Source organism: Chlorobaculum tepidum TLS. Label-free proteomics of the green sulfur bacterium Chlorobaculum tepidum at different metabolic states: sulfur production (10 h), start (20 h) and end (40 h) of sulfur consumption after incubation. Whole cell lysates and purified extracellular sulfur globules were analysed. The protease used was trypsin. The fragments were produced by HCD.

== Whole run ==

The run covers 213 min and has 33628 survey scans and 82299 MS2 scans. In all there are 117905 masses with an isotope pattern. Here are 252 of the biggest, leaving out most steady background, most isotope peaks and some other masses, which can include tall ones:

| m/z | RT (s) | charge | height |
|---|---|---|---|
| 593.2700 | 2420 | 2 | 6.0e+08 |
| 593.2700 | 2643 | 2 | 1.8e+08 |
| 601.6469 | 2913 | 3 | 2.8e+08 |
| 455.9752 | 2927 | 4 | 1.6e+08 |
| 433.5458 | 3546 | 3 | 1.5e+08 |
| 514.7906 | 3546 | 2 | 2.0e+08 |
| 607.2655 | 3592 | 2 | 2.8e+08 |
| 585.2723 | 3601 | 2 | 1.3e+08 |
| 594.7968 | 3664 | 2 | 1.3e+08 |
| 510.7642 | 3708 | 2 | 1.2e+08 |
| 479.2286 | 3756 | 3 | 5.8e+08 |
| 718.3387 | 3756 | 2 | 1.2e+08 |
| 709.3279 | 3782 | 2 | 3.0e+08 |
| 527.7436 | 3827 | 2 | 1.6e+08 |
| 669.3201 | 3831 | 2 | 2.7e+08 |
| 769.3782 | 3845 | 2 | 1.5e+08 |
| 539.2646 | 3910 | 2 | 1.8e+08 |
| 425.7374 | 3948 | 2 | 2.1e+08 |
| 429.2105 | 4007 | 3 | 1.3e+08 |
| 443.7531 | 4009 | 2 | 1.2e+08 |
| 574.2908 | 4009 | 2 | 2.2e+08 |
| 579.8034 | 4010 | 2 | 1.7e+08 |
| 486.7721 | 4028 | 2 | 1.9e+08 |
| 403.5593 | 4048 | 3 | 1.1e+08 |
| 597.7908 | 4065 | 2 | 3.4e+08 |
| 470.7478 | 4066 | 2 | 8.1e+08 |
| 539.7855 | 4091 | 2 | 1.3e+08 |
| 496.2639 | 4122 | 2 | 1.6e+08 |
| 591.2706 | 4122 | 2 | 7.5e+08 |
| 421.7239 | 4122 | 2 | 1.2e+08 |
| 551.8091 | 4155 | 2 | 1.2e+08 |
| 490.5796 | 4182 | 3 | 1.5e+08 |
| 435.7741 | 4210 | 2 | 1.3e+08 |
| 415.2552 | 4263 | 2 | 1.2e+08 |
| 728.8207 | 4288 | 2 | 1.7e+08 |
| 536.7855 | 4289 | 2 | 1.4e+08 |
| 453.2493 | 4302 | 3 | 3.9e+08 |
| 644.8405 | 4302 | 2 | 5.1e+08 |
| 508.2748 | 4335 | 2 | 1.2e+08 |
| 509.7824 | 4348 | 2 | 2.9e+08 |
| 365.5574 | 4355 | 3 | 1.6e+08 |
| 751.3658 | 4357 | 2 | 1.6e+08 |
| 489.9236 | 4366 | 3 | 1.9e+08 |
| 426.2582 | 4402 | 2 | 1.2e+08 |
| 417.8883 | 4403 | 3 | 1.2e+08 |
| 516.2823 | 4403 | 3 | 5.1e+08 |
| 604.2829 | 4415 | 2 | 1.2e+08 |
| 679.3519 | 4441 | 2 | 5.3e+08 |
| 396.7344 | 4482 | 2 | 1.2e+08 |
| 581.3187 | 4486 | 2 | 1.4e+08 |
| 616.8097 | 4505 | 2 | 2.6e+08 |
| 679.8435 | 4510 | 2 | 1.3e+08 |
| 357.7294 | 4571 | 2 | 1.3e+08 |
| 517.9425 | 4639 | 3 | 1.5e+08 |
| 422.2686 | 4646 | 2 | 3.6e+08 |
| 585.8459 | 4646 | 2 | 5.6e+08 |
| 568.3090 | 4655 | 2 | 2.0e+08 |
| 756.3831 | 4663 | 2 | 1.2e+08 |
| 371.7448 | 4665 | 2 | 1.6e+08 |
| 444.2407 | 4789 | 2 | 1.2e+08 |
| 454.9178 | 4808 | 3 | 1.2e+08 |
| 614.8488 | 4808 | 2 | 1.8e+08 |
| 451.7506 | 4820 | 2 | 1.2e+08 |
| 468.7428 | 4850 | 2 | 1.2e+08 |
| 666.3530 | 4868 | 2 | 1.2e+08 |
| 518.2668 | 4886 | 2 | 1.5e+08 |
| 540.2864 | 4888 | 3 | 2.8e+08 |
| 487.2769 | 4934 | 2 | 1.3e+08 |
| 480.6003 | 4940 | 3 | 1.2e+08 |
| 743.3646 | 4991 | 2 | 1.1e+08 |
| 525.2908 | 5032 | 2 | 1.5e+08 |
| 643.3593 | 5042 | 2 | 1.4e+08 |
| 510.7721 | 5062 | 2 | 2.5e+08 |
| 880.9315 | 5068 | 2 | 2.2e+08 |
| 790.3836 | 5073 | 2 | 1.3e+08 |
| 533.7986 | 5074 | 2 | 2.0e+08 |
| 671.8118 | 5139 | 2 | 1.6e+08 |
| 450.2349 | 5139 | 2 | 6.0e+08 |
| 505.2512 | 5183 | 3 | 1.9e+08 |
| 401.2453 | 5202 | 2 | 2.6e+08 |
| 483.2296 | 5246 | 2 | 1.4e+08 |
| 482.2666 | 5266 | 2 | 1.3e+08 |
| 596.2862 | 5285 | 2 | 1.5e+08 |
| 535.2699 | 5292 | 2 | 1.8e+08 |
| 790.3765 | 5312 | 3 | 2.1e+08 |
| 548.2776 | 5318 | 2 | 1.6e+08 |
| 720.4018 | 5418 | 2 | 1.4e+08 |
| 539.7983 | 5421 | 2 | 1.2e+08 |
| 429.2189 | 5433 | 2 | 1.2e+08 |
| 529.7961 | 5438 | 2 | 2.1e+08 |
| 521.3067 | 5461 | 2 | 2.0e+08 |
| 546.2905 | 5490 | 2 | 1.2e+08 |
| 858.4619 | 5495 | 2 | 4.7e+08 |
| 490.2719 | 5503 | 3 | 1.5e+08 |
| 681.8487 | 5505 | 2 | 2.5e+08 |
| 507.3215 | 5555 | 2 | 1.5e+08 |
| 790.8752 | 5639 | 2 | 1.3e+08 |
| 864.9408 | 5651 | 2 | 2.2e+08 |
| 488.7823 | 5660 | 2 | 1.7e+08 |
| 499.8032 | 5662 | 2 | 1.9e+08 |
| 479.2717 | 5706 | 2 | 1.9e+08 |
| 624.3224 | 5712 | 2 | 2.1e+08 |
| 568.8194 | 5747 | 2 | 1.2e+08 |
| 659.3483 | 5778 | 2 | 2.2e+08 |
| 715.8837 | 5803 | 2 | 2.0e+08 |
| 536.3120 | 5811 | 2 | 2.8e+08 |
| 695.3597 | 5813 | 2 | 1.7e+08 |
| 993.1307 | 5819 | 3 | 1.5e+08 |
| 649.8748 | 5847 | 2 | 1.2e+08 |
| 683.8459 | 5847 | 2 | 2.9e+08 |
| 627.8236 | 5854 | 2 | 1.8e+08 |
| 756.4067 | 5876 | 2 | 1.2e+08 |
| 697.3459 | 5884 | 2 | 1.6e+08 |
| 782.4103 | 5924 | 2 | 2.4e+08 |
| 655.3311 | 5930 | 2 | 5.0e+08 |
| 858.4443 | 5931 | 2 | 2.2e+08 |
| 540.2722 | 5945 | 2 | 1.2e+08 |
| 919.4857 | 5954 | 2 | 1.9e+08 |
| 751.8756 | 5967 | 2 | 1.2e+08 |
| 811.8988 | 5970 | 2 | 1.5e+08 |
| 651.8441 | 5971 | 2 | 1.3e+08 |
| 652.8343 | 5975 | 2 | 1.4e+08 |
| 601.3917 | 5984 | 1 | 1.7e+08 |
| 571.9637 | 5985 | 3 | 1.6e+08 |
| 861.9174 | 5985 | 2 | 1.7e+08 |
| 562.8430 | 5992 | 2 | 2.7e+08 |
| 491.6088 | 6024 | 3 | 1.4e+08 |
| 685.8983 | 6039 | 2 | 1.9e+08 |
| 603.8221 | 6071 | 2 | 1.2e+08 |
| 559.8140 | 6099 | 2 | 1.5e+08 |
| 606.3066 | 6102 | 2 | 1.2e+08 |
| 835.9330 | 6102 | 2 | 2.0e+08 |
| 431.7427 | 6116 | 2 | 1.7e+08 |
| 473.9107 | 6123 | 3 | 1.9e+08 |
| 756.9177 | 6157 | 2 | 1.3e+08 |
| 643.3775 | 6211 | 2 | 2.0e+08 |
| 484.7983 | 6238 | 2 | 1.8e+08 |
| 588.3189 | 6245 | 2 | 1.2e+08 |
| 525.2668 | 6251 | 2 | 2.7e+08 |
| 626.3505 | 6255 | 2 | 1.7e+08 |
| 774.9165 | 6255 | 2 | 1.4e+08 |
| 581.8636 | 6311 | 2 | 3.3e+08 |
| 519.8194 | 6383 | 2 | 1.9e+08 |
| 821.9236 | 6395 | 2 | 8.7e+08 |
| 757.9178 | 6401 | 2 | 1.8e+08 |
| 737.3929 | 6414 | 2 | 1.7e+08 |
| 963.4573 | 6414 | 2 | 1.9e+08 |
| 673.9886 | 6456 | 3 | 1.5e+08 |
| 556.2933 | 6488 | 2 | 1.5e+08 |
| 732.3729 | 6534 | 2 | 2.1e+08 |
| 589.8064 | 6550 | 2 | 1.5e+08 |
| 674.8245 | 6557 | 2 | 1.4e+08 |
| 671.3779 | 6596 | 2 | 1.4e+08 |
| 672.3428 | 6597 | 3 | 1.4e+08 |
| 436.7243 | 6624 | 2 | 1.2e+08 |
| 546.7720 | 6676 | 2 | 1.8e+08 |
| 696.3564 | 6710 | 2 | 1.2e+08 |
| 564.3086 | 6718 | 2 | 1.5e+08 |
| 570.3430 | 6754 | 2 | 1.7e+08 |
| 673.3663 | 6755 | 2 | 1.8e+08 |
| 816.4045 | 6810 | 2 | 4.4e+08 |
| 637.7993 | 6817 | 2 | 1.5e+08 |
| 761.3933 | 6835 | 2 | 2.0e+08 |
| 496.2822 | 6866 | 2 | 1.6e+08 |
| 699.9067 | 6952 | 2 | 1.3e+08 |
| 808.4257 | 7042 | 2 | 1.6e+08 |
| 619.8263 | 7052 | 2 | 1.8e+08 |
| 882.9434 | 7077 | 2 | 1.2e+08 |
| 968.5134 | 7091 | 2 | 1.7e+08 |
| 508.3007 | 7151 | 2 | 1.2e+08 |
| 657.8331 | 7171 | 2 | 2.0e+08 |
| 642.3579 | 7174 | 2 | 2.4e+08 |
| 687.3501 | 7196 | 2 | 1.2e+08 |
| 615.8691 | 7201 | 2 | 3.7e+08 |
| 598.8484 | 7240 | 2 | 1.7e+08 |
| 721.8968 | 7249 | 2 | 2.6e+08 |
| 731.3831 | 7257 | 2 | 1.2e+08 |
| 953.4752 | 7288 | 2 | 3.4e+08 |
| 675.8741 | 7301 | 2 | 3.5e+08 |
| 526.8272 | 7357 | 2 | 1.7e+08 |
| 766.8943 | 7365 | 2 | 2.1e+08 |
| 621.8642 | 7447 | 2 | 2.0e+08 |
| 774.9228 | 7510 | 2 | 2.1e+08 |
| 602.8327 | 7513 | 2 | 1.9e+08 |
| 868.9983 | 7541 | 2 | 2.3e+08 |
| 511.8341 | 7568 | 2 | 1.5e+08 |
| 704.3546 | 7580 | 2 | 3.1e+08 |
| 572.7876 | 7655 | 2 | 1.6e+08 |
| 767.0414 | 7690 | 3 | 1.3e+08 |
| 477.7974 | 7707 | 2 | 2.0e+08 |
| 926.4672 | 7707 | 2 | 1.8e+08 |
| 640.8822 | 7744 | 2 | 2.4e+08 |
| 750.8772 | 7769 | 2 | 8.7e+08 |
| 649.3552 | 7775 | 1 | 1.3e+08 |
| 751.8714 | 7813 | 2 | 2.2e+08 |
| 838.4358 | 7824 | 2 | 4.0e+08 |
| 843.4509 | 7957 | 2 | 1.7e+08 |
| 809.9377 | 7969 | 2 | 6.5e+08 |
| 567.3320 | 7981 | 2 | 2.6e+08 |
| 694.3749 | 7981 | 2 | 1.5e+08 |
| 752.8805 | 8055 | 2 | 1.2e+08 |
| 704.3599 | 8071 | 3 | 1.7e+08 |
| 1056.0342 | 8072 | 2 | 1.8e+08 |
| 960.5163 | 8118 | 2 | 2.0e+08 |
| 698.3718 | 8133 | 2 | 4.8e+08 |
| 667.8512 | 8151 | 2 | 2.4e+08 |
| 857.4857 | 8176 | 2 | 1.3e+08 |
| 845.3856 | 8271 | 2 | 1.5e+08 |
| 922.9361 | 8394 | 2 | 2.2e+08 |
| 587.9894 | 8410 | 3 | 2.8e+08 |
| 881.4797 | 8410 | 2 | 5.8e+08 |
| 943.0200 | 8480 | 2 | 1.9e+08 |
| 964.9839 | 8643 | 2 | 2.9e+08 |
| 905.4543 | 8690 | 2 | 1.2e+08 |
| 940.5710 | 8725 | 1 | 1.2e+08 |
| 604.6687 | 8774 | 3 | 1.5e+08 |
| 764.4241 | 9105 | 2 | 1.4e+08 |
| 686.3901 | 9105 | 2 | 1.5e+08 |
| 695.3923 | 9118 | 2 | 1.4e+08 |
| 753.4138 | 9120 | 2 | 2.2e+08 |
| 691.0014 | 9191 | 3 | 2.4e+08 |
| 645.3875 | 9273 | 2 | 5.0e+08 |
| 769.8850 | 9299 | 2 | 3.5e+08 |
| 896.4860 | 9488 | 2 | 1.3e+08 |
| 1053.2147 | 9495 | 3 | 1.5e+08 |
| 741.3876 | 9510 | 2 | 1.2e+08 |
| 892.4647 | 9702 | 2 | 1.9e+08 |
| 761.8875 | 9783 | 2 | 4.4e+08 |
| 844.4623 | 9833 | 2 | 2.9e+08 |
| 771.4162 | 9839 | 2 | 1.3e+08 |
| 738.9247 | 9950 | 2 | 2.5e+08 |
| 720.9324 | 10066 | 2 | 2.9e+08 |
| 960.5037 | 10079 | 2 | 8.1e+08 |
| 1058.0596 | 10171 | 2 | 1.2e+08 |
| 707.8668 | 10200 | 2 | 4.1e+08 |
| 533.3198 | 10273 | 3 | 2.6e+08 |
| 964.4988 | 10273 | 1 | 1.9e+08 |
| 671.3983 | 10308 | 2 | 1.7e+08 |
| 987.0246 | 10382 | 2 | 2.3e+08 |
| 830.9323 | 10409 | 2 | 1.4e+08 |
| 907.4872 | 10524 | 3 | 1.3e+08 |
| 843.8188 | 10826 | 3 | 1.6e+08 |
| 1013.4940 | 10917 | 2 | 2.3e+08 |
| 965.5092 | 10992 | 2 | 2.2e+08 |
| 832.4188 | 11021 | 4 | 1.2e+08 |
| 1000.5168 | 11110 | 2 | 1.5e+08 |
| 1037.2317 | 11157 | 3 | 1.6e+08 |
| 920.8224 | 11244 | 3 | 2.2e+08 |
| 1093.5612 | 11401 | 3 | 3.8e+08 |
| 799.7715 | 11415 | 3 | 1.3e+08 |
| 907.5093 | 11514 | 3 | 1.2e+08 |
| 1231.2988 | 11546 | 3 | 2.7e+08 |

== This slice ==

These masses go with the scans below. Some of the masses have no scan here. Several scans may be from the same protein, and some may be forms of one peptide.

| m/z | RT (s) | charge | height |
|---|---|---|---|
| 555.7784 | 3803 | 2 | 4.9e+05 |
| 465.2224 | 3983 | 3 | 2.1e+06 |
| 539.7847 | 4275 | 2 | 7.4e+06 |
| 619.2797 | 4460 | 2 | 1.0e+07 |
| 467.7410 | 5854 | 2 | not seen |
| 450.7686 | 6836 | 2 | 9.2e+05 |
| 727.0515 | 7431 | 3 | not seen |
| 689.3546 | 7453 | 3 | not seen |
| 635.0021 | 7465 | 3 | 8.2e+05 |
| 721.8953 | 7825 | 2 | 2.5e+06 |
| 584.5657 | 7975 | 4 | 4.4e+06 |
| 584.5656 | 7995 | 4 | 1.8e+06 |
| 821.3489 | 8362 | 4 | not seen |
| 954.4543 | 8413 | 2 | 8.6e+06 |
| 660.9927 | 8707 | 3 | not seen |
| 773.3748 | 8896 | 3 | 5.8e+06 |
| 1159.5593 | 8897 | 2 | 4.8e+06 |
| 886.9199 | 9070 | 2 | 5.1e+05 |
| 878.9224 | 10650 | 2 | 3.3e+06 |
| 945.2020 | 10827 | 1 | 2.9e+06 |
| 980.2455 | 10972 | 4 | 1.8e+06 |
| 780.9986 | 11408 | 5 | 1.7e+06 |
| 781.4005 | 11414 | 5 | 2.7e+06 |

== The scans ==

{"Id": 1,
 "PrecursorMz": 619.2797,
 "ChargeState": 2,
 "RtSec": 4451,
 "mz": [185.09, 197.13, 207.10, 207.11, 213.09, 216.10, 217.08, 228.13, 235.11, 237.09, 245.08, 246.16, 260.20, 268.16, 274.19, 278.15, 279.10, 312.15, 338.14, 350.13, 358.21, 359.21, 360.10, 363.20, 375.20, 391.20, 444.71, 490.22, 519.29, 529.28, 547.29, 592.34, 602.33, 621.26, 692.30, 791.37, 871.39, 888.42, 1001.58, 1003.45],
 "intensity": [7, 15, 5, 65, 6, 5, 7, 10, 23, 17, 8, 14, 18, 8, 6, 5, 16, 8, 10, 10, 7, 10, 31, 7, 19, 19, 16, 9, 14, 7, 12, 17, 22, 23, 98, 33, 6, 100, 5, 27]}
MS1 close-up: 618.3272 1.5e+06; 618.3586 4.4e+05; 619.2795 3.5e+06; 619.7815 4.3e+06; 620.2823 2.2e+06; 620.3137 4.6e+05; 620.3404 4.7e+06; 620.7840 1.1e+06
Call: AYDPVAMDEAR 99%
Ions assigned: 185.09 -> int DP-28 | 197.13 -> int PV | 207.11 -> a2 | 213.09 -> int DP | 217.08 -> int DE-28 | 235.11 -> b2 | 245.08 -> int DE | 246.16 -> y2 | 268.16 -> int PVA | 279.10 -> int YD | 312.15 -> int DPV | 338.14 -> y6-17(2+) | 350.13 -> b3 | 375.20 -> y3 | 444.71 -> y8(2+) | 490.22 -> y4 | 621.26 -> y5 | 692.30 -> y6 | 791.37 -> y7 | 871.39 -> y8-17 | 888.42 -> y8 | 1003.45 -> y9

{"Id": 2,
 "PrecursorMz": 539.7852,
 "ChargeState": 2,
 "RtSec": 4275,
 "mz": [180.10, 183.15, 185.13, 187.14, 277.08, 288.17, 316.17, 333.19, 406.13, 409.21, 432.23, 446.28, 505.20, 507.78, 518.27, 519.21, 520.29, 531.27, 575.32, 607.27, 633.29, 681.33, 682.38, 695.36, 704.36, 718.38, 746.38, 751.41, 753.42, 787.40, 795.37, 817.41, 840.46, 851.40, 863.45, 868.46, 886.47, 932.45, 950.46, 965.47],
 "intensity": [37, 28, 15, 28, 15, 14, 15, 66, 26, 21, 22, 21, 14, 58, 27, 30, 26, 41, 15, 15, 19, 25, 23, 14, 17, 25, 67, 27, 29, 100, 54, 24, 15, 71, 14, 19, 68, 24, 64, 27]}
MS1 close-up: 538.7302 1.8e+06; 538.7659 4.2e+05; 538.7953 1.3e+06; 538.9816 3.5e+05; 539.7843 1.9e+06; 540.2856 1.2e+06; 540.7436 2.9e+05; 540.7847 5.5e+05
Call: KVM(+15.99)EELWK 99%
Ions assigned: 316.17 -> y2-17 | 333.19 -> y2 | 406.13 -> int M(+15.99)EE | 446.28 -> y3 | 505.20 -> int VM(+15.99)EE | 507.78 -> p-64(2+) | 519.21 -> int M(+15.99)EEL | 531.27 -> p-17(2+) | 575.32 -> y4 | 633.29 -> b5 | 682.38 -> b6-64 | 704.36 -> y5 | 718.38 -> a6 | 746.38 -> b6 | 787.40 -> y6-64 | 851.40 -> y6 | 868.46 -> b7-64 | 886.47 -> y7-64 | 932.45 -> b7 | 950.46 -> y7

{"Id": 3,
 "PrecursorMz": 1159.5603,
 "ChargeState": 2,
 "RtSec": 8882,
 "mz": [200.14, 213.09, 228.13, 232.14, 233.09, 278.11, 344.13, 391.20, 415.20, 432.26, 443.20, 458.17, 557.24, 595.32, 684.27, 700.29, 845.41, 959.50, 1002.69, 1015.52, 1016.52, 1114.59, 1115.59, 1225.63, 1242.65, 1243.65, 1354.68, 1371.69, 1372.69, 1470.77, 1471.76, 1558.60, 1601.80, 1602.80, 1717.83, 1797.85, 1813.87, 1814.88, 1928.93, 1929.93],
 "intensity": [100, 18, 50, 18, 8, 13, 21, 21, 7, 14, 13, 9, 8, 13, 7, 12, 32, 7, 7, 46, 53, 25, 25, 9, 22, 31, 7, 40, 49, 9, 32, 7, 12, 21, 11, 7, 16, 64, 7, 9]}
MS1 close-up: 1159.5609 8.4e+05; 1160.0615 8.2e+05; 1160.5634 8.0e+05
Call: NIYNPDMVEQVGISYYSIGR 99%
Ions assigned: 200.14 -> a2 | 213.09 -> int PD | 228.13 -> b2 | 232.14 -> y2 | 278.11 -> int YN | 344.13 -> int PDM | 391.20 -> b3 | 432.26 -> y4 | 443.20 -> int PDMV | 458.17 -> int NPDM | 595.32 -> y5 | 700.29 -> b6-17 | 845.41 -> y7 | 1015.52 -> y9 | 1016.52 -> y9+i | 1114.59 -> y10 | 1115.59 -> y10+i | 1225.63 -> y11-17 | 1242.65 -> y11 | 1243.65 -> y11+i | 1371.69 -> y12 | 1372.69 -> y12+i | 1470.77 -> y13 | 1601.80 -> y14 | 1602.80 -> y14+i | 1813.87 -> y16

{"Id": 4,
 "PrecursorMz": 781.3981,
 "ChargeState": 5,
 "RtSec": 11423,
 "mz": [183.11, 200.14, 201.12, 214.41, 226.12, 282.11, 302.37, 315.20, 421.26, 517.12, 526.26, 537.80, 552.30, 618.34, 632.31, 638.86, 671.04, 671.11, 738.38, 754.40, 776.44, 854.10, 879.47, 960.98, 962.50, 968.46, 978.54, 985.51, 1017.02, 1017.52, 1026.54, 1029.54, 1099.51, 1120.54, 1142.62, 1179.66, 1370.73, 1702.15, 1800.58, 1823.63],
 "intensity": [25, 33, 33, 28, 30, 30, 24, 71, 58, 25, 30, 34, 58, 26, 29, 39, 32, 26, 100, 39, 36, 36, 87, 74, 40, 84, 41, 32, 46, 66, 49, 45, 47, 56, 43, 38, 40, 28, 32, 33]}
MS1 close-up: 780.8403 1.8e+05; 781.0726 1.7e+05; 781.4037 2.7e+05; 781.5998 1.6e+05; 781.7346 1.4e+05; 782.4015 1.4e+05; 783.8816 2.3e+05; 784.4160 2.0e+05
Call: IYGDRPDLVLVEHPDEALKGADALTIMTEWMVFR as its M+2 isotope 90%
Ions assigned: 421.26 -> y3 | 552.30 -> y4 | 738.38 -> y5 | 754.40 -> b13(2+) | 968.46 -> y7 | 1017.02 -> b18(2+) | 1017.52 -> b18(2+)+i | 1029.54 -> b9 | 1099.51 -> y8 | 1142.62 -> b10 | 1370.73 -> b12

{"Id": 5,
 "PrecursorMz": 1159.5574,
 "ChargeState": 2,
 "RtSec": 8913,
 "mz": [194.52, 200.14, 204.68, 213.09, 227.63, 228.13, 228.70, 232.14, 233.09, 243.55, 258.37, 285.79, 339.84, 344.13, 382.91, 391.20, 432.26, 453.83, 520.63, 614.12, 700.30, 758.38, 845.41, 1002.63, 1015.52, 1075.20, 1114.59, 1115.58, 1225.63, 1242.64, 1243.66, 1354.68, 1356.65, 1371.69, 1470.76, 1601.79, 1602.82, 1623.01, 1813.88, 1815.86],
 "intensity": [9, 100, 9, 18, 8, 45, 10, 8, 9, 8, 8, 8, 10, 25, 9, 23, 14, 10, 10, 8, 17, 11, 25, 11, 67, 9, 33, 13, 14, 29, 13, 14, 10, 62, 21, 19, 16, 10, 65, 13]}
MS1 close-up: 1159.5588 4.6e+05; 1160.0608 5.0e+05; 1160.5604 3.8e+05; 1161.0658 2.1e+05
The same precursor as scan 3. The peaks in common include scan 3's y7, y9, y10, y11, y12, y13, y14 and y16.
Call: NIYNPDMVEQVGISYYSIGR 99%
Ions assigned: 200.14 -> a2 | 213.09 -> int PD | 228.13 -> b2 | 232.14 -> y2 | 344.13 -> int PDM | 391.20 -> b3 | 432.26 -> y4 | 700.30 -> b6-17 | 758.38 -> y6 | 845.41 -> y7 | 1015.52 -> y9 | 1114.59 -> y10 | 1242.64 -> y11 | 1371.69 -> y12 | 1470.76 -> y13 | 1601.79 -> y14 | 1813.88 -> y16

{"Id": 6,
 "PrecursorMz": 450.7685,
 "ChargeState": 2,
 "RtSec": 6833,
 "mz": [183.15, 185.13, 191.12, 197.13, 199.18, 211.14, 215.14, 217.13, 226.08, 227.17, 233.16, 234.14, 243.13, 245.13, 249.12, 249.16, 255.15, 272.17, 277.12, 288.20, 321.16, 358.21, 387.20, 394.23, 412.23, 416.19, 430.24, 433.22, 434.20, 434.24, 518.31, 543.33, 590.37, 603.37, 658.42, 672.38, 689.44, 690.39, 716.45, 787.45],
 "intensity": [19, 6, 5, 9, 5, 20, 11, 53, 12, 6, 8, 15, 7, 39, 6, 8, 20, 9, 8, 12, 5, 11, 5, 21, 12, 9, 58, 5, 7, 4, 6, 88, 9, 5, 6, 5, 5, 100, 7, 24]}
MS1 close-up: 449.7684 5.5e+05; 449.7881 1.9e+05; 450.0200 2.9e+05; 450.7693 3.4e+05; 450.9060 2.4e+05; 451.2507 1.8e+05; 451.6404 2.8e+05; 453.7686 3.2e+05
Call: LPFIGTPR 99%
Ions assigned: 183.15 -> a2 | 211.14 -> b2 | 217.13 -> int PF-28 | 245.13 -> int PF | 255.15 -> y2-17 | 272.17 -> y2 | 358.21 -> b3 | 394.23 -> y7(2+) | 412.23 -> y4-18 | 430.24 -> y4 | 543.33 -> y5 | 672.38 -> y6-18 | 690.39 -> y6 | 787.45 -> y7

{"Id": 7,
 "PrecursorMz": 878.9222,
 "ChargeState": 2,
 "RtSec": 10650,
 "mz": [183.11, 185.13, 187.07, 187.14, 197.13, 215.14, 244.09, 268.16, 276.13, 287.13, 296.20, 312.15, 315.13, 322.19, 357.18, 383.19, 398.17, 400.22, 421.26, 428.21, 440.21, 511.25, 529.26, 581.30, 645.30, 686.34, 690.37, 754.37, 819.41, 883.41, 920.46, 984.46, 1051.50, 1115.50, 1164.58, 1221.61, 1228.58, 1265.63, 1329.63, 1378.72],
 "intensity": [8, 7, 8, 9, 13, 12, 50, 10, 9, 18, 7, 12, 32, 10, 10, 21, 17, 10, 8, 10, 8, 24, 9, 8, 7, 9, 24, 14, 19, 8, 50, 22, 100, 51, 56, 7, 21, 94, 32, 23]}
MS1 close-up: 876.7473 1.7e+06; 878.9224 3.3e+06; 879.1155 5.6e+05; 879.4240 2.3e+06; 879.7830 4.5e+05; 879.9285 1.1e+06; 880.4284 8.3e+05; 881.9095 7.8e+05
Call: GADALTIMTEWM(+15.99)VFR 99%
Ions assigned: 244.09 -> b3 | 287.13 -> a4 | 315.13 -> b4 | 322.19 -> y2 | 400.22 -> a5 | 421.26 -> y3 | 428.21 -> b5 | 511.25 -> b6-18 | 529.26 -> b6 | 690.37 -> y5-64 | 754.37 -> y5 | 819.41 -> y6-64 | 883.41 -> y6 | 920.46 -> y7-64 | 984.46 -> y7 | 1051.50 -> y8-64 | 1115.50 -> y8 | 1164.58 -> y9-64 | 1228.58 -> y9 | 1265.63 -> y10-64 | 1329.63 -> y10 | 1378.72 -> y11-64

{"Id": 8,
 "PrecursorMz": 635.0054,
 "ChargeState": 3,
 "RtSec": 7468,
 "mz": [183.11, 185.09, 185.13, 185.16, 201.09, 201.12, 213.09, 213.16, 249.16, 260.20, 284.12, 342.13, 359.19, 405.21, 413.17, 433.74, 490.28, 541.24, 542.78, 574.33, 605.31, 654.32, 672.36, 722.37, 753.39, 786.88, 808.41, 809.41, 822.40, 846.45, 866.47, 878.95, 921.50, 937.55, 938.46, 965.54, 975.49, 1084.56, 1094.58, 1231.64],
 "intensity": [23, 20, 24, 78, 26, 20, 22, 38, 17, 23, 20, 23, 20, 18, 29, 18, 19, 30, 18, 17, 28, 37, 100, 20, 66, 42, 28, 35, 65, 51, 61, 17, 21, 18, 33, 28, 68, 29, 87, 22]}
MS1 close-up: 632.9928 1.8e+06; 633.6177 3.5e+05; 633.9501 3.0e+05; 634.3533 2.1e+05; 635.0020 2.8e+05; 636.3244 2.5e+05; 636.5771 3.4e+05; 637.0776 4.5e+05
Call: GDRPDLVLVEHPDEALK 90%
Ions assigned: 185.09 -> int PD-28 | 185.13 -> int AL | 185.16 -> int LV-28 | 201.09 -> int EA | 213.09 -> int PD | 213.16 -> int LV | 260.20 -> y2 | 342.13 -> int PDE | 405.21 -> y7(2+) | 413.17 -> int PDEA | 433.74 -> b8(2+) | 541.24 -> b5 | 654.32 -> b6 | 672.36 -> y6 | 722.37 -> b13(2+) | 753.39 -> b7 | 786.88 -> b14(2+) | 809.41 -> y7 | 822.40 -> b15(2+) | 866.47 -> b8 | 878.95 -> b16(2+) | 937.55 -> a9 | 938.46 -> y8 | 965.54 -> b9 | 1094.58 -> b10 | 1231.64 -> b11

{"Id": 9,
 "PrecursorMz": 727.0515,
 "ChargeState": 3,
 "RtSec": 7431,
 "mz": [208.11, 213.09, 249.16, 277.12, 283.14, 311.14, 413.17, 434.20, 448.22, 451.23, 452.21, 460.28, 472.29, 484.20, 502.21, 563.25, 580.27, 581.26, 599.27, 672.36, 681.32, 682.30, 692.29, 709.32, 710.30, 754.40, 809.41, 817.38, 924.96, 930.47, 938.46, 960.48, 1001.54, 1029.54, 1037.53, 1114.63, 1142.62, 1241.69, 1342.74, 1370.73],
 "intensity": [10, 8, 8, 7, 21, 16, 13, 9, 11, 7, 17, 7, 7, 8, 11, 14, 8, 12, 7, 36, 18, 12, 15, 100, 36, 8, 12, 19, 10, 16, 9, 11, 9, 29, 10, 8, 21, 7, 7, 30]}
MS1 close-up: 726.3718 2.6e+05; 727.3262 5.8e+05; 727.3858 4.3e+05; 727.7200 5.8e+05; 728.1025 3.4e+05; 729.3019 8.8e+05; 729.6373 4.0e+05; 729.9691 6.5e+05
Relative to scan 8, this peptide measures about 276.14 Da heavier. The peaks in common include scan 8's y6, y7 and y8. Shifted by that mass: scan 8's b5 to 817.38 (b7 here), b6 to 930.47 (b8 here), b7 to 1029.54 (b9 here), b8 to 1142.62 (b10 here), b9 to 1241.69 (b11 here).
Call: IYGDRPDLVLVEHPDEALK 99%
Ions assigned: 249.16 -> a2 | 413.17 -> int PDEA | 460.28 -> y4 | 672.36 -> y6 | 754.40 -> b13(2+) | 809.41 -> y7 | 817.38 -> b7 | 924.96 -> b16(2+) | 930.47 -> b8 | 938.46 -> y8 | 960.48 -> b17(2+) | 1001.54 -> a9 | 1029.54 -> b9 | 1037.53 -> y9 | 1114.63 -> a10 | 1142.62 -> b10 | 1241.69 -> b11 | 1342.74 -> a12 | 1370.73 -> b12

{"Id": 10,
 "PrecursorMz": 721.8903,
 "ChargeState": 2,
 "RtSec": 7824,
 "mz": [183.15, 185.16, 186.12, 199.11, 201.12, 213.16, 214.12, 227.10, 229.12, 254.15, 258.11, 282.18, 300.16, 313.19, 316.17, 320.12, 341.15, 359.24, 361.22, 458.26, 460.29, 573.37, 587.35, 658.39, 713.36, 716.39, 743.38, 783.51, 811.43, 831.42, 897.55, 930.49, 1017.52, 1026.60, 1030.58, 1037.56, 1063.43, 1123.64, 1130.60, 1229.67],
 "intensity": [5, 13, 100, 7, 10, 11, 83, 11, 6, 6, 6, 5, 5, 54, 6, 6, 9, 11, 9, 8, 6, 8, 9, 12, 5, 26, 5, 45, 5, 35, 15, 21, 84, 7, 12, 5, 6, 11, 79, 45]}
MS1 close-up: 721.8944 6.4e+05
Call: NVVLSVDEVEALR 90%
Ions assigned: 185.16 -> int VL-28 | 186.12 -> a2 | 201.12 -> int LS | 213.16 -> int VL | 214.12 -> b2 | 229.12 -> int EV | 300.16 -> int VEA | 313.19 -> b3 | 359.24 -> y3 | 587.35 -> y5 | 716.39 -> y6 | 831.42 -> y7 | 930.49 -> y8 | 1017.52 -> y9 | 1130.60 -> y10 | 1229.67 -> y11

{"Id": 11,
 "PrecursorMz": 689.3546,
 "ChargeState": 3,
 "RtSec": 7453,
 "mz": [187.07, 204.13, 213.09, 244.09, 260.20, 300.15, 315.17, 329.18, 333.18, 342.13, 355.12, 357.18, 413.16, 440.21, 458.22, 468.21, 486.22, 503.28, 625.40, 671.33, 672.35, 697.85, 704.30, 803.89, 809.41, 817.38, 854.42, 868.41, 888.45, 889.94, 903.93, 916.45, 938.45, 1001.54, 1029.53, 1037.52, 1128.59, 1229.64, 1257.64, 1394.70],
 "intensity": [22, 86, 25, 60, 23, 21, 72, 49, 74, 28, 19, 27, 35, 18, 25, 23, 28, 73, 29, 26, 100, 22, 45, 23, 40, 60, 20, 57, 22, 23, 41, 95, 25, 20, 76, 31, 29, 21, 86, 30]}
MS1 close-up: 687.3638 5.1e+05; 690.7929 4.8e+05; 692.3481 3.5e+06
Against scan 9, this peptide measures about 113.09 Da lighter. The peaks in common include scan 9's y6, y7, y8 and y9. Moved by the same mass: scan 9's b7 to 704.30 (b6 here), b8 to 817.38 (b7 here), b9 to 916.45 (b8 here), b10 to 1029.53 (b9 here), b11 to 1128.59 (b10 here).
Call: YGDRPDLVLVEHPDEALK 99%
Ions assigned: 213.09 -> int PD | 260.20 -> y2 | 342.13 -> int PDE | 413.16 -> int PDEA | 672.35 -> y6 | 697.85 -> b12(2+) | 704.30 -> b6 | 803.89 -> b14(2+) | 809.41 -> y7 | 817.38 -> b7 | 868.41 -> b15(2+) | 888.45 -> a8 | 903.93 -> b16(2+) | 916.45 -> b8 | 938.45 -> y8 | 1001.54 -> a9 | 1029.53 -> b9 | 1037.52 -> y9 | 1128.59 -> b10 | 1229.64 -> a11 | 1257.64 -> b11 | 1394.70 -> b12

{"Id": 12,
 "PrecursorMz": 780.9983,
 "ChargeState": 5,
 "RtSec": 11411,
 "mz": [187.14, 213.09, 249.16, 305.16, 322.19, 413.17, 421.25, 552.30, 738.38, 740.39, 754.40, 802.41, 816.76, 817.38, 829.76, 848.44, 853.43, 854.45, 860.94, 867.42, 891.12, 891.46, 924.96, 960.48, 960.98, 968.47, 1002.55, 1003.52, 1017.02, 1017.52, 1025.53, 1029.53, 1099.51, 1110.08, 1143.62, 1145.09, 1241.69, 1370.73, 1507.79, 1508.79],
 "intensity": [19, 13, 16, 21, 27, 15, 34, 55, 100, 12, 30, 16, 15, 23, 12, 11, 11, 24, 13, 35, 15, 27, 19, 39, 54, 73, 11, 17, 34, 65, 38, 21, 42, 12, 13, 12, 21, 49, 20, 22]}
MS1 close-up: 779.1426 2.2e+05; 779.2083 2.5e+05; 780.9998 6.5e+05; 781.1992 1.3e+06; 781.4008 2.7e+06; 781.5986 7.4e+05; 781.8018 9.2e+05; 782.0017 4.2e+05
Compared with scan 9, the neutral mass is about 1721.82 Da heavier. Recurring here: that scan's b7, b9, b11, b12, b13(2+), b16(2+) and b17(2+).
Call: IYGDRPDLVLVEHPDEALKGADALTIMTEWMVFR 90%
Ions assigned: 213.09 -> int PD | 249.16 -> a2 | 305.16 -> y2-17 | 322.19 -> y2 | 413.17 -> int PDEA | 421.25 -> y3 | 552.30 -> y4 | 738.38 -> y5 | 754.40 -> b13(2+) | 817.38 -> b7 | 867.42 -> y6 | 924.96 -> b16(2+) | 960.48 -> b17(2+) | 960.98 -> b17(2+)+i | 968.47 -> y7 | 1017.02 -> b18(2+) | 1017.52 -> b18(2+)+i | 1029.53 -> b9 | 1099.51 -> y8 | 1145.09 -> b21(2+) | 1241.69 -> b11 | 1370.73 -> b12 | 1507.79 -> b13 | 1508.79 -> b28-18(2+)

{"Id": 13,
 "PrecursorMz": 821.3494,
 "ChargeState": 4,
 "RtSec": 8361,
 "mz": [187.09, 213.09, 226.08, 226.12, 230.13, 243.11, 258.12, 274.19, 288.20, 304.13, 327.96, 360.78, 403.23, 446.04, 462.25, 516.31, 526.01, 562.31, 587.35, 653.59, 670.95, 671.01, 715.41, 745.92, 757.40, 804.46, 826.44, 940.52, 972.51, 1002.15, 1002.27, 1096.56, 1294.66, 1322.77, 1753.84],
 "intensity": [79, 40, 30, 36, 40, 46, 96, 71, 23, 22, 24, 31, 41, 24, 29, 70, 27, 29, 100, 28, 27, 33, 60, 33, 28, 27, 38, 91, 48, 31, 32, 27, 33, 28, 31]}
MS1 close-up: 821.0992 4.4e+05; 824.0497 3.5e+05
Call: none found

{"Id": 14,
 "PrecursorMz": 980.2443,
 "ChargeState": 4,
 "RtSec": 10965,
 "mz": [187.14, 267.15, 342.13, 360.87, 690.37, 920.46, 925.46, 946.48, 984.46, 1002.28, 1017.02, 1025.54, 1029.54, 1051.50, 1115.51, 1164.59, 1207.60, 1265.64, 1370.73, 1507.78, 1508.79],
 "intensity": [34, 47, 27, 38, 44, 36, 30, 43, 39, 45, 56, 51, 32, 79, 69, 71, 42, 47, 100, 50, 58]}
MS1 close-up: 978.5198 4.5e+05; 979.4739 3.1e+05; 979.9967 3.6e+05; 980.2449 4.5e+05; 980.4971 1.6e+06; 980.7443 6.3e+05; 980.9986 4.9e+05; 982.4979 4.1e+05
Call: IYGDRPDLVLVEHPDEALKGADALTIMTEWM(+15.99)VFR as its M+1 isotope 50%; else IYGDRPDLVLVEHPDEALKGADALTIMTEW(+15.99)MVFR as its M+1 isotope 5%
The doubt is over which residue is modified.
Ions assigned, assuming the first: 342.13 -> int PDE | 690.37 -> y18(3+) | 920.46 -> y7-64 | 984.46 -> y7 | 1017.02 -> b18(2+) | 1029.54 -> b9 | 1115.51 -> y8 | 1164.59 -> y9-64 | 1265.64 -> y10-64 | 1370.73 -> b12 | 1507.78 -> b13 | 1508.79 -> b28-18(2+)

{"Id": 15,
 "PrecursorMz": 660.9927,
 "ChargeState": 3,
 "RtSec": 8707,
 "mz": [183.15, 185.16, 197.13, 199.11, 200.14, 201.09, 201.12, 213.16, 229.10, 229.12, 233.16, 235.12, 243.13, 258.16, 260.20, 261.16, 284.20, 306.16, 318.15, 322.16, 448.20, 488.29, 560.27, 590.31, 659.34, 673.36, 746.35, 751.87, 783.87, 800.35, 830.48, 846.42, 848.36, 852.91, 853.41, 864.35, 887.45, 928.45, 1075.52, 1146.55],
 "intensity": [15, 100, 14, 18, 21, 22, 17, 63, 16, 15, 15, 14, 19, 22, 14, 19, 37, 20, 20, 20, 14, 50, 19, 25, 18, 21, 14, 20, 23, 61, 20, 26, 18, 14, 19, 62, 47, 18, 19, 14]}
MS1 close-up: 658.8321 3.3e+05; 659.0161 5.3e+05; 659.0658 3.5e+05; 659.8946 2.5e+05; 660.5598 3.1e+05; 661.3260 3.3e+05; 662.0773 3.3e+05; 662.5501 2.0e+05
Call: VIAMWGLAFKPNTDDM(+15.99)R 90%
Ions assigned: 185.16 -> a2 | 213.16 -> b2 | 258.16 -> y2-64 | 284.20 -> b3 | 322.16 -> y2 | 751.87 -> y13-64(2+) | 783.87 -> y13(2+) | 800.35 -> y7-64 | 864.35 -> y7 | 928.45 -> y8-64 | 1075.52 -> y9-64 | 1146.55 -> y10-64

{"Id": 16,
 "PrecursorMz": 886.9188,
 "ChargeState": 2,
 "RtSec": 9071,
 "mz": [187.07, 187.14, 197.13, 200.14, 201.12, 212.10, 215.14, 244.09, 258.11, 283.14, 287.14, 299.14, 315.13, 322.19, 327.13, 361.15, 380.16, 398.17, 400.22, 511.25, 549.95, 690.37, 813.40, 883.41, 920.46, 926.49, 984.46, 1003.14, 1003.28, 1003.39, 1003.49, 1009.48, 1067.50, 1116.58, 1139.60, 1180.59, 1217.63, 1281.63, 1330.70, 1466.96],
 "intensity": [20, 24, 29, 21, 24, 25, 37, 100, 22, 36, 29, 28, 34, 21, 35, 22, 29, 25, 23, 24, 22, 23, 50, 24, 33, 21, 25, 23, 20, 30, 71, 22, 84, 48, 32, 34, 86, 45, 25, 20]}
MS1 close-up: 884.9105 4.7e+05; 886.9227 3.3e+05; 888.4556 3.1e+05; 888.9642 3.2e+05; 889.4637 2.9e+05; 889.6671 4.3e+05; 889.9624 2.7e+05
Relative to scan 7, this peptide measures about 15.99 Da heavier. Recurring here: scan 7's b3, b4, y2, y6 and y7.
Call: GADALTIM(+15.99)TEWM(+15.99)VFR 90%
Ions assigned: 244.09 -> b3 | 287.14 -> a4 | 315.13 -> b4 | 322.19 -> y2 | 511.25 -> b6-18 | 690.37 -> y5-64 | 883.41 -> y6 | 920.46 -> y7-64 | 984.46 -> y7 | 1067.50 -> y8-64 | 1180.59 -> y9-64 | 1281.63 -> y10-64

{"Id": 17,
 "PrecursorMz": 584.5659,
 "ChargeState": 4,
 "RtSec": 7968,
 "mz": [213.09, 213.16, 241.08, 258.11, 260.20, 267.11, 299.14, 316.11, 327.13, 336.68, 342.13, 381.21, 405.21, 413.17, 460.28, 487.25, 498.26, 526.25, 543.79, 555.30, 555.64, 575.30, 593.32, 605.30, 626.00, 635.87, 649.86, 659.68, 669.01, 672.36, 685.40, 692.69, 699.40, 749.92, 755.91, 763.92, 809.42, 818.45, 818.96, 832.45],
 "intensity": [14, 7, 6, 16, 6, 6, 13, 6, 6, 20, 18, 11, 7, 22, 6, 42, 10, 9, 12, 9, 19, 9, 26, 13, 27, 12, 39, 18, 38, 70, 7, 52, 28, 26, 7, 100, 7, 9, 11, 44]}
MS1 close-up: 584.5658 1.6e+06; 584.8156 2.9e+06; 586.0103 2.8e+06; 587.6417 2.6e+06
Compared with scan 9, this peptide measures about 156.10 Da heavier. Recurring here: scan 9's y4, y6 and y7. Shifted by that mass, divided by the ion's charge: that scan's b13(2+) to 832.45 (b14(2+) here).
Call: RIYGDRPDLVLVEHPDEALK 99%
Ions assigned: 213.09 -> int PD | 213.16 -> int LV | 260.20 -> y2 | 267.11 -> int EH | 316.11 -> int DEA | 336.68 -> y6(2+) | 342.13 -> int PDE | 381.21 -> b6(2+) | 405.21 -> y7(2+) | 413.17 -> int PDEA | 460.28 -> y4 | 487.25 -> b8(2+) | 526.25 -> int PDEAL | 543.79 -> b9(2+) | 555.30 -> b14(3+) | 575.30 -> y5 | 593.32 -> b10(2+) | 605.30 -> b5 | 626.00 -> b16(3+) | 649.86 -> b11(2+) | 669.01 -> b17(3+) | 672.36 -> y6 | 692.69 -> b18(3+) | 699.40 -> b12(2+) | 763.92 -> b13(2+) | 809.42 -> y7 | 832.45 -> b14(2+)

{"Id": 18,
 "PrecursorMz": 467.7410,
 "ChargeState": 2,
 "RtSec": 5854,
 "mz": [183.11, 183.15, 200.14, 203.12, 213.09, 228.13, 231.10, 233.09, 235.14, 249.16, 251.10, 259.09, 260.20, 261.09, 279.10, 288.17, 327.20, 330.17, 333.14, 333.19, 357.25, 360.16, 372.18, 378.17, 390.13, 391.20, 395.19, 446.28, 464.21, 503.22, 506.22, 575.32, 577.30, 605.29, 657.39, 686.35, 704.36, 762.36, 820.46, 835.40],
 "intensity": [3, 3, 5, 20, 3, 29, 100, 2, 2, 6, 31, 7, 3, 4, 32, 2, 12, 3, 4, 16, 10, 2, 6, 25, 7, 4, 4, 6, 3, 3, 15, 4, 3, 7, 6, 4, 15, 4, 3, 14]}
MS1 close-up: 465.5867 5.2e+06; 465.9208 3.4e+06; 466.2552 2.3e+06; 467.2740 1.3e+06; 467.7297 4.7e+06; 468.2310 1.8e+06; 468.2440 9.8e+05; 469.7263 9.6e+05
Relative to scan 2, this peptide measures about 144.09 Da lighter. Shared peaks include that scan's y2, y3, y4 and y5.
Call: VMEELWK 99%
Ions assigned: 203.12 -> a2 | 333.19 -> y2 | 360.16 -> b3 | 446.28 -> y3 | 575.32 -> y4 | 686.35 -> y5-18 | 704.36 -> y5 | 835.40 -> y6
Looks chimeric with: DYVQVVPD [z=2] - 231.10 -> y2 | 279.10 -> b2 | 330.17 -> y3 | 378.17 -> b3 | 506.22 -> b4 | 605.29 -> b5

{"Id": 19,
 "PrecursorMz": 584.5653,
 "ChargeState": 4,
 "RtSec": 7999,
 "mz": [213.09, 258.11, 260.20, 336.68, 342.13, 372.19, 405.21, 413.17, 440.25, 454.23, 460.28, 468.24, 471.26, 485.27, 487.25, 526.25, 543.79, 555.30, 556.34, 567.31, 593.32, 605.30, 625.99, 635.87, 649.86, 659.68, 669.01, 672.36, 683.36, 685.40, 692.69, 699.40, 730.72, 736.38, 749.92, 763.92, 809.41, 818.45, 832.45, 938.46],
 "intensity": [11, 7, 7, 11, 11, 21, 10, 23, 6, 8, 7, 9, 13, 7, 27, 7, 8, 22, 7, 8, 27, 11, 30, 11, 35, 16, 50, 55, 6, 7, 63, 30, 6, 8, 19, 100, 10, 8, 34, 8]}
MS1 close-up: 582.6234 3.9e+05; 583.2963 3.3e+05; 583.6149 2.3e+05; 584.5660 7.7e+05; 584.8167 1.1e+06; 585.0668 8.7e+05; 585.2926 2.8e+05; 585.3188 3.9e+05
Same precursor as scan 17. The peaks in common include scan 17's b17(3+), b18(3+), y2, y4, y6, y6(2+), y7 and y7(2+).
Call: RIYGDRPDLVLVEHPDEALK 99%
Ions assigned: 213.09 -> int PD | 260.20 -> y2 | 336.68 -> y6(2+) | 342.13 -> int PDE | 405.21 -> y7(2+) | 413.17 -> int PDEA | 460.28 -> y4 | 487.25 -> b8(2+) | 526.25 -> int PDEAL | 543.79 -> b9(2+) | 555.30 -> b14(3+) | 593.32 -> b10(2+) | 605.30 -> b5 | 625.99 -> b16(3+) | 649.86 -> b11(2+) | 669.01 -> b17(3+) | 672.36 -> y6 | 692.69 -> b18(3+) | 699.40 -> b12(2+) | 763.92 -> b13(2+) | 809.41 -> y7 | 832.45 -> b14(2+) | 938.46 -> y8

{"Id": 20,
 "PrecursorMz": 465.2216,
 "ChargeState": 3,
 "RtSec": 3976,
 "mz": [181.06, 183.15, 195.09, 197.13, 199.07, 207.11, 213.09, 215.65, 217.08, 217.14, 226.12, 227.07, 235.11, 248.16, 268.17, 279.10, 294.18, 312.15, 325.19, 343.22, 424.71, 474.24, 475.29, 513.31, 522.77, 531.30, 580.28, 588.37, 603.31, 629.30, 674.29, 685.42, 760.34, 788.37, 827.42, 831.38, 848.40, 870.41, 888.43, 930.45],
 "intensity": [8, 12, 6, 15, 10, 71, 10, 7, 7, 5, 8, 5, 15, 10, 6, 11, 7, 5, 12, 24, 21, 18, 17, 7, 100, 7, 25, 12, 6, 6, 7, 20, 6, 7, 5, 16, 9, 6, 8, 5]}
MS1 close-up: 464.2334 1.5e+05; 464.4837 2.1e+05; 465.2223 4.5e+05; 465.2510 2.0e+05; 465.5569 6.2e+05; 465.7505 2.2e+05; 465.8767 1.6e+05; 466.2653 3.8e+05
Relative to scan 1, the neutral mass is about 156.10 Da heavier. Shared peaks include that scan's b2. Shifted by that mass, divided by the ion's charge: scan 1's y3 to 531.30 (y4 here), y6 to 848.40 (y7 here), y8(2+) to 522.77 (y9(2+) here).
Call: AYDPVAMDEARR 90%
Ions assigned: 197.13 -> int PV | 207.11 -> a2 | 213.09 -> int DP | 235.11 -> b2 | 268.17 -> int PVA | 279.10 -> int YD | 312.15 -> int DPV | 424.71 -> y7(2+) | 474.24 -> y8(2+) | 522.77 -> y9(2+) | 531.30 -> y4 | 580.28 -> y10(2+) | 629.30 -> y5-17 | 760.34 -> y6-17 | 831.38 -> y7-17 | 848.40 -> y7 | 930.45 -> y8-17

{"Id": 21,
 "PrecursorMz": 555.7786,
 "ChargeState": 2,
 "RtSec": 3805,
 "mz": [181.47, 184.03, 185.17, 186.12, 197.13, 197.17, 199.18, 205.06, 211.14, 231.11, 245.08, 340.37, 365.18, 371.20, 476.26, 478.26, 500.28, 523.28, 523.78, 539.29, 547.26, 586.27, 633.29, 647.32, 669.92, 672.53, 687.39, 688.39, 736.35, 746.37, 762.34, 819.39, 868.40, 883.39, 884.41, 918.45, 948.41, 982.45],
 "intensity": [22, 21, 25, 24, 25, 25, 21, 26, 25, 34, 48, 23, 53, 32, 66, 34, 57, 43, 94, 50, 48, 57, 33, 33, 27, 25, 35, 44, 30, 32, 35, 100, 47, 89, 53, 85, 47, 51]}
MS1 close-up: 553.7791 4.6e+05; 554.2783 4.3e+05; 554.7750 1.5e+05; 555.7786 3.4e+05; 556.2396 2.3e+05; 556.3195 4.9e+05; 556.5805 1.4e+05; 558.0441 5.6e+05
Against scan 2, the neutral mass is about 31.99 Da heavier. The peaks in common include that scan's b5 and b6. Moved by the same mass: scan 2's y2 to 365.18, y3 to 478.26, y5 to 736.35, y6 to 883.39, y7 to 982.45.
Call: KVM(+15.99)EELW(+31.99)K 90%
Ions assigned: 211.14 -> b2-17 | 365.18 -> y2 | 478.26 -> y3 | 523.78 -> p-64(2+) | 547.26 -> p-17(2+) | 633.29 -> b5 | 736.35 -> y5 | 746.37 -> b6 | 819.39 -> y6-64 | 883.39 -> y6 | 918.45 -> y7-64 | 982.45 -> y7

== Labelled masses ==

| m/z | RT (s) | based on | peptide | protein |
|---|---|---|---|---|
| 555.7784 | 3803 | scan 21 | KVM(+15.99)EELW(+31.99)K | UDP-glucose 6-dehydrogenase (Q8KD77) |
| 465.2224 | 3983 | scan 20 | AYDPVAMDEARR | UDP-glucose 6-dehydrogenase (Q8KD77) |
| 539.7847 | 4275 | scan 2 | KVM(+15.99)EELWK | UDP-glucose 6-dehydrogenase (Q8KD77) |
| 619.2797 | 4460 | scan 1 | AYDPVAMDEAR | UDP-glucose 6-dehydrogenase (Q8KD77) |
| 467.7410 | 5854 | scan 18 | VMEELWK | UDP-glucose 6-dehydrogenase (Q8KD77) |
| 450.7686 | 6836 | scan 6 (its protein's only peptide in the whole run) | LPFIGTPR | Yip1 domain-containing protein (Q8KEX3) (rests on one peptide) |
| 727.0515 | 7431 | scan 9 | IYGDRPDLVLVEHPDEALK | UDP-glucose 6-dehydrogenase (Q8KD77) |
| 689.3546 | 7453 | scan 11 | YGDRPDLVLVEHPDEALK | UDP-glucose 6-dehydrogenase (Q8KD77) |
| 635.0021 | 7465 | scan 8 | GDRPDLVLVEHPDEALK | UDP-glucose 6-dehydrogenase (Q8KD77) |
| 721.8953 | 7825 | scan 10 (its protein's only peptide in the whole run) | NVVLSVDEVEALR | CT0950 (rests on one peptide) |
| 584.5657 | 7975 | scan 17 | RIYGDRPDLVLVEHPDEALK | UDP-glucose 6-dehydrogenase (Q8KD77) |
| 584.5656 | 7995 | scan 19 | RIYGDRPDLVLVEHPDEALK | UDP-glucose 6-dehydrogenase (Q8KD77) |
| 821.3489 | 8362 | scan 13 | unlabelled | - |
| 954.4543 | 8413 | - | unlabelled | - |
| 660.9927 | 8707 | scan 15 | VIAMWGLAFKPNTDDM(+15.99)R | UDP-glucose 6-dehydrogenase (Q8KD77) |
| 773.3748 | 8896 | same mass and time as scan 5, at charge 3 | NIYNPDMVEQVGISYYSIGR | UDP-glucose 6-dehydrogenase (Q8KD77) |
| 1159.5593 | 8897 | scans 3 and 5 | NIYNPDMVEQVGISYYSIGR | UDP-glucose 6-dehydrogenase (Q8KD77) |
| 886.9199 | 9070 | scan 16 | GADALTIM(+15.99)TEWM(+15.99)VFR | UDP-glucose 6-dehydrogenase (Q8KD77) |
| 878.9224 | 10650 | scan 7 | GADALTIMTEWM(+15.99)VFR | UDP-glucose 6-dehydrogenase (Q8KD77) |
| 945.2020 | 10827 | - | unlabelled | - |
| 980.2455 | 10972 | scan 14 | IYGDRPDLVLVEHPDEALKGADALTIMTEWM(+15.99)VFR as its M+1 isotope (uncertain) | UDP-glucose 6-dehydrogenase (Q8KD77), if the peptide is right |
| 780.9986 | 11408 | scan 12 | IYGDRPDLVLVEHPDEALKGADALTIMTEWMVFR | UDP-glucose 6-dehydrogenase (Q8KD77) |
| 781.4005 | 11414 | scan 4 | IYGDRPDLVLVEHPDEALKGADALTIMTEWMVFR as its M+2 isotope | UDP-glucose 6-dehydrogenase (Q8KD77) |

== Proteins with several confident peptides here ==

- Scans 1, 2, 3, 4, 5, 7, 8, 9, 11, 12, 15, 16, 17, 18, 19, 20 and 21: 12 peptides of UDP-glucose 6-dehydrogenase (CT1177, Q8KD77). These scans cover residues 318-334, 340-347, 354-399 and 420-439 of its 445 residues. Scan 14 may belong here too.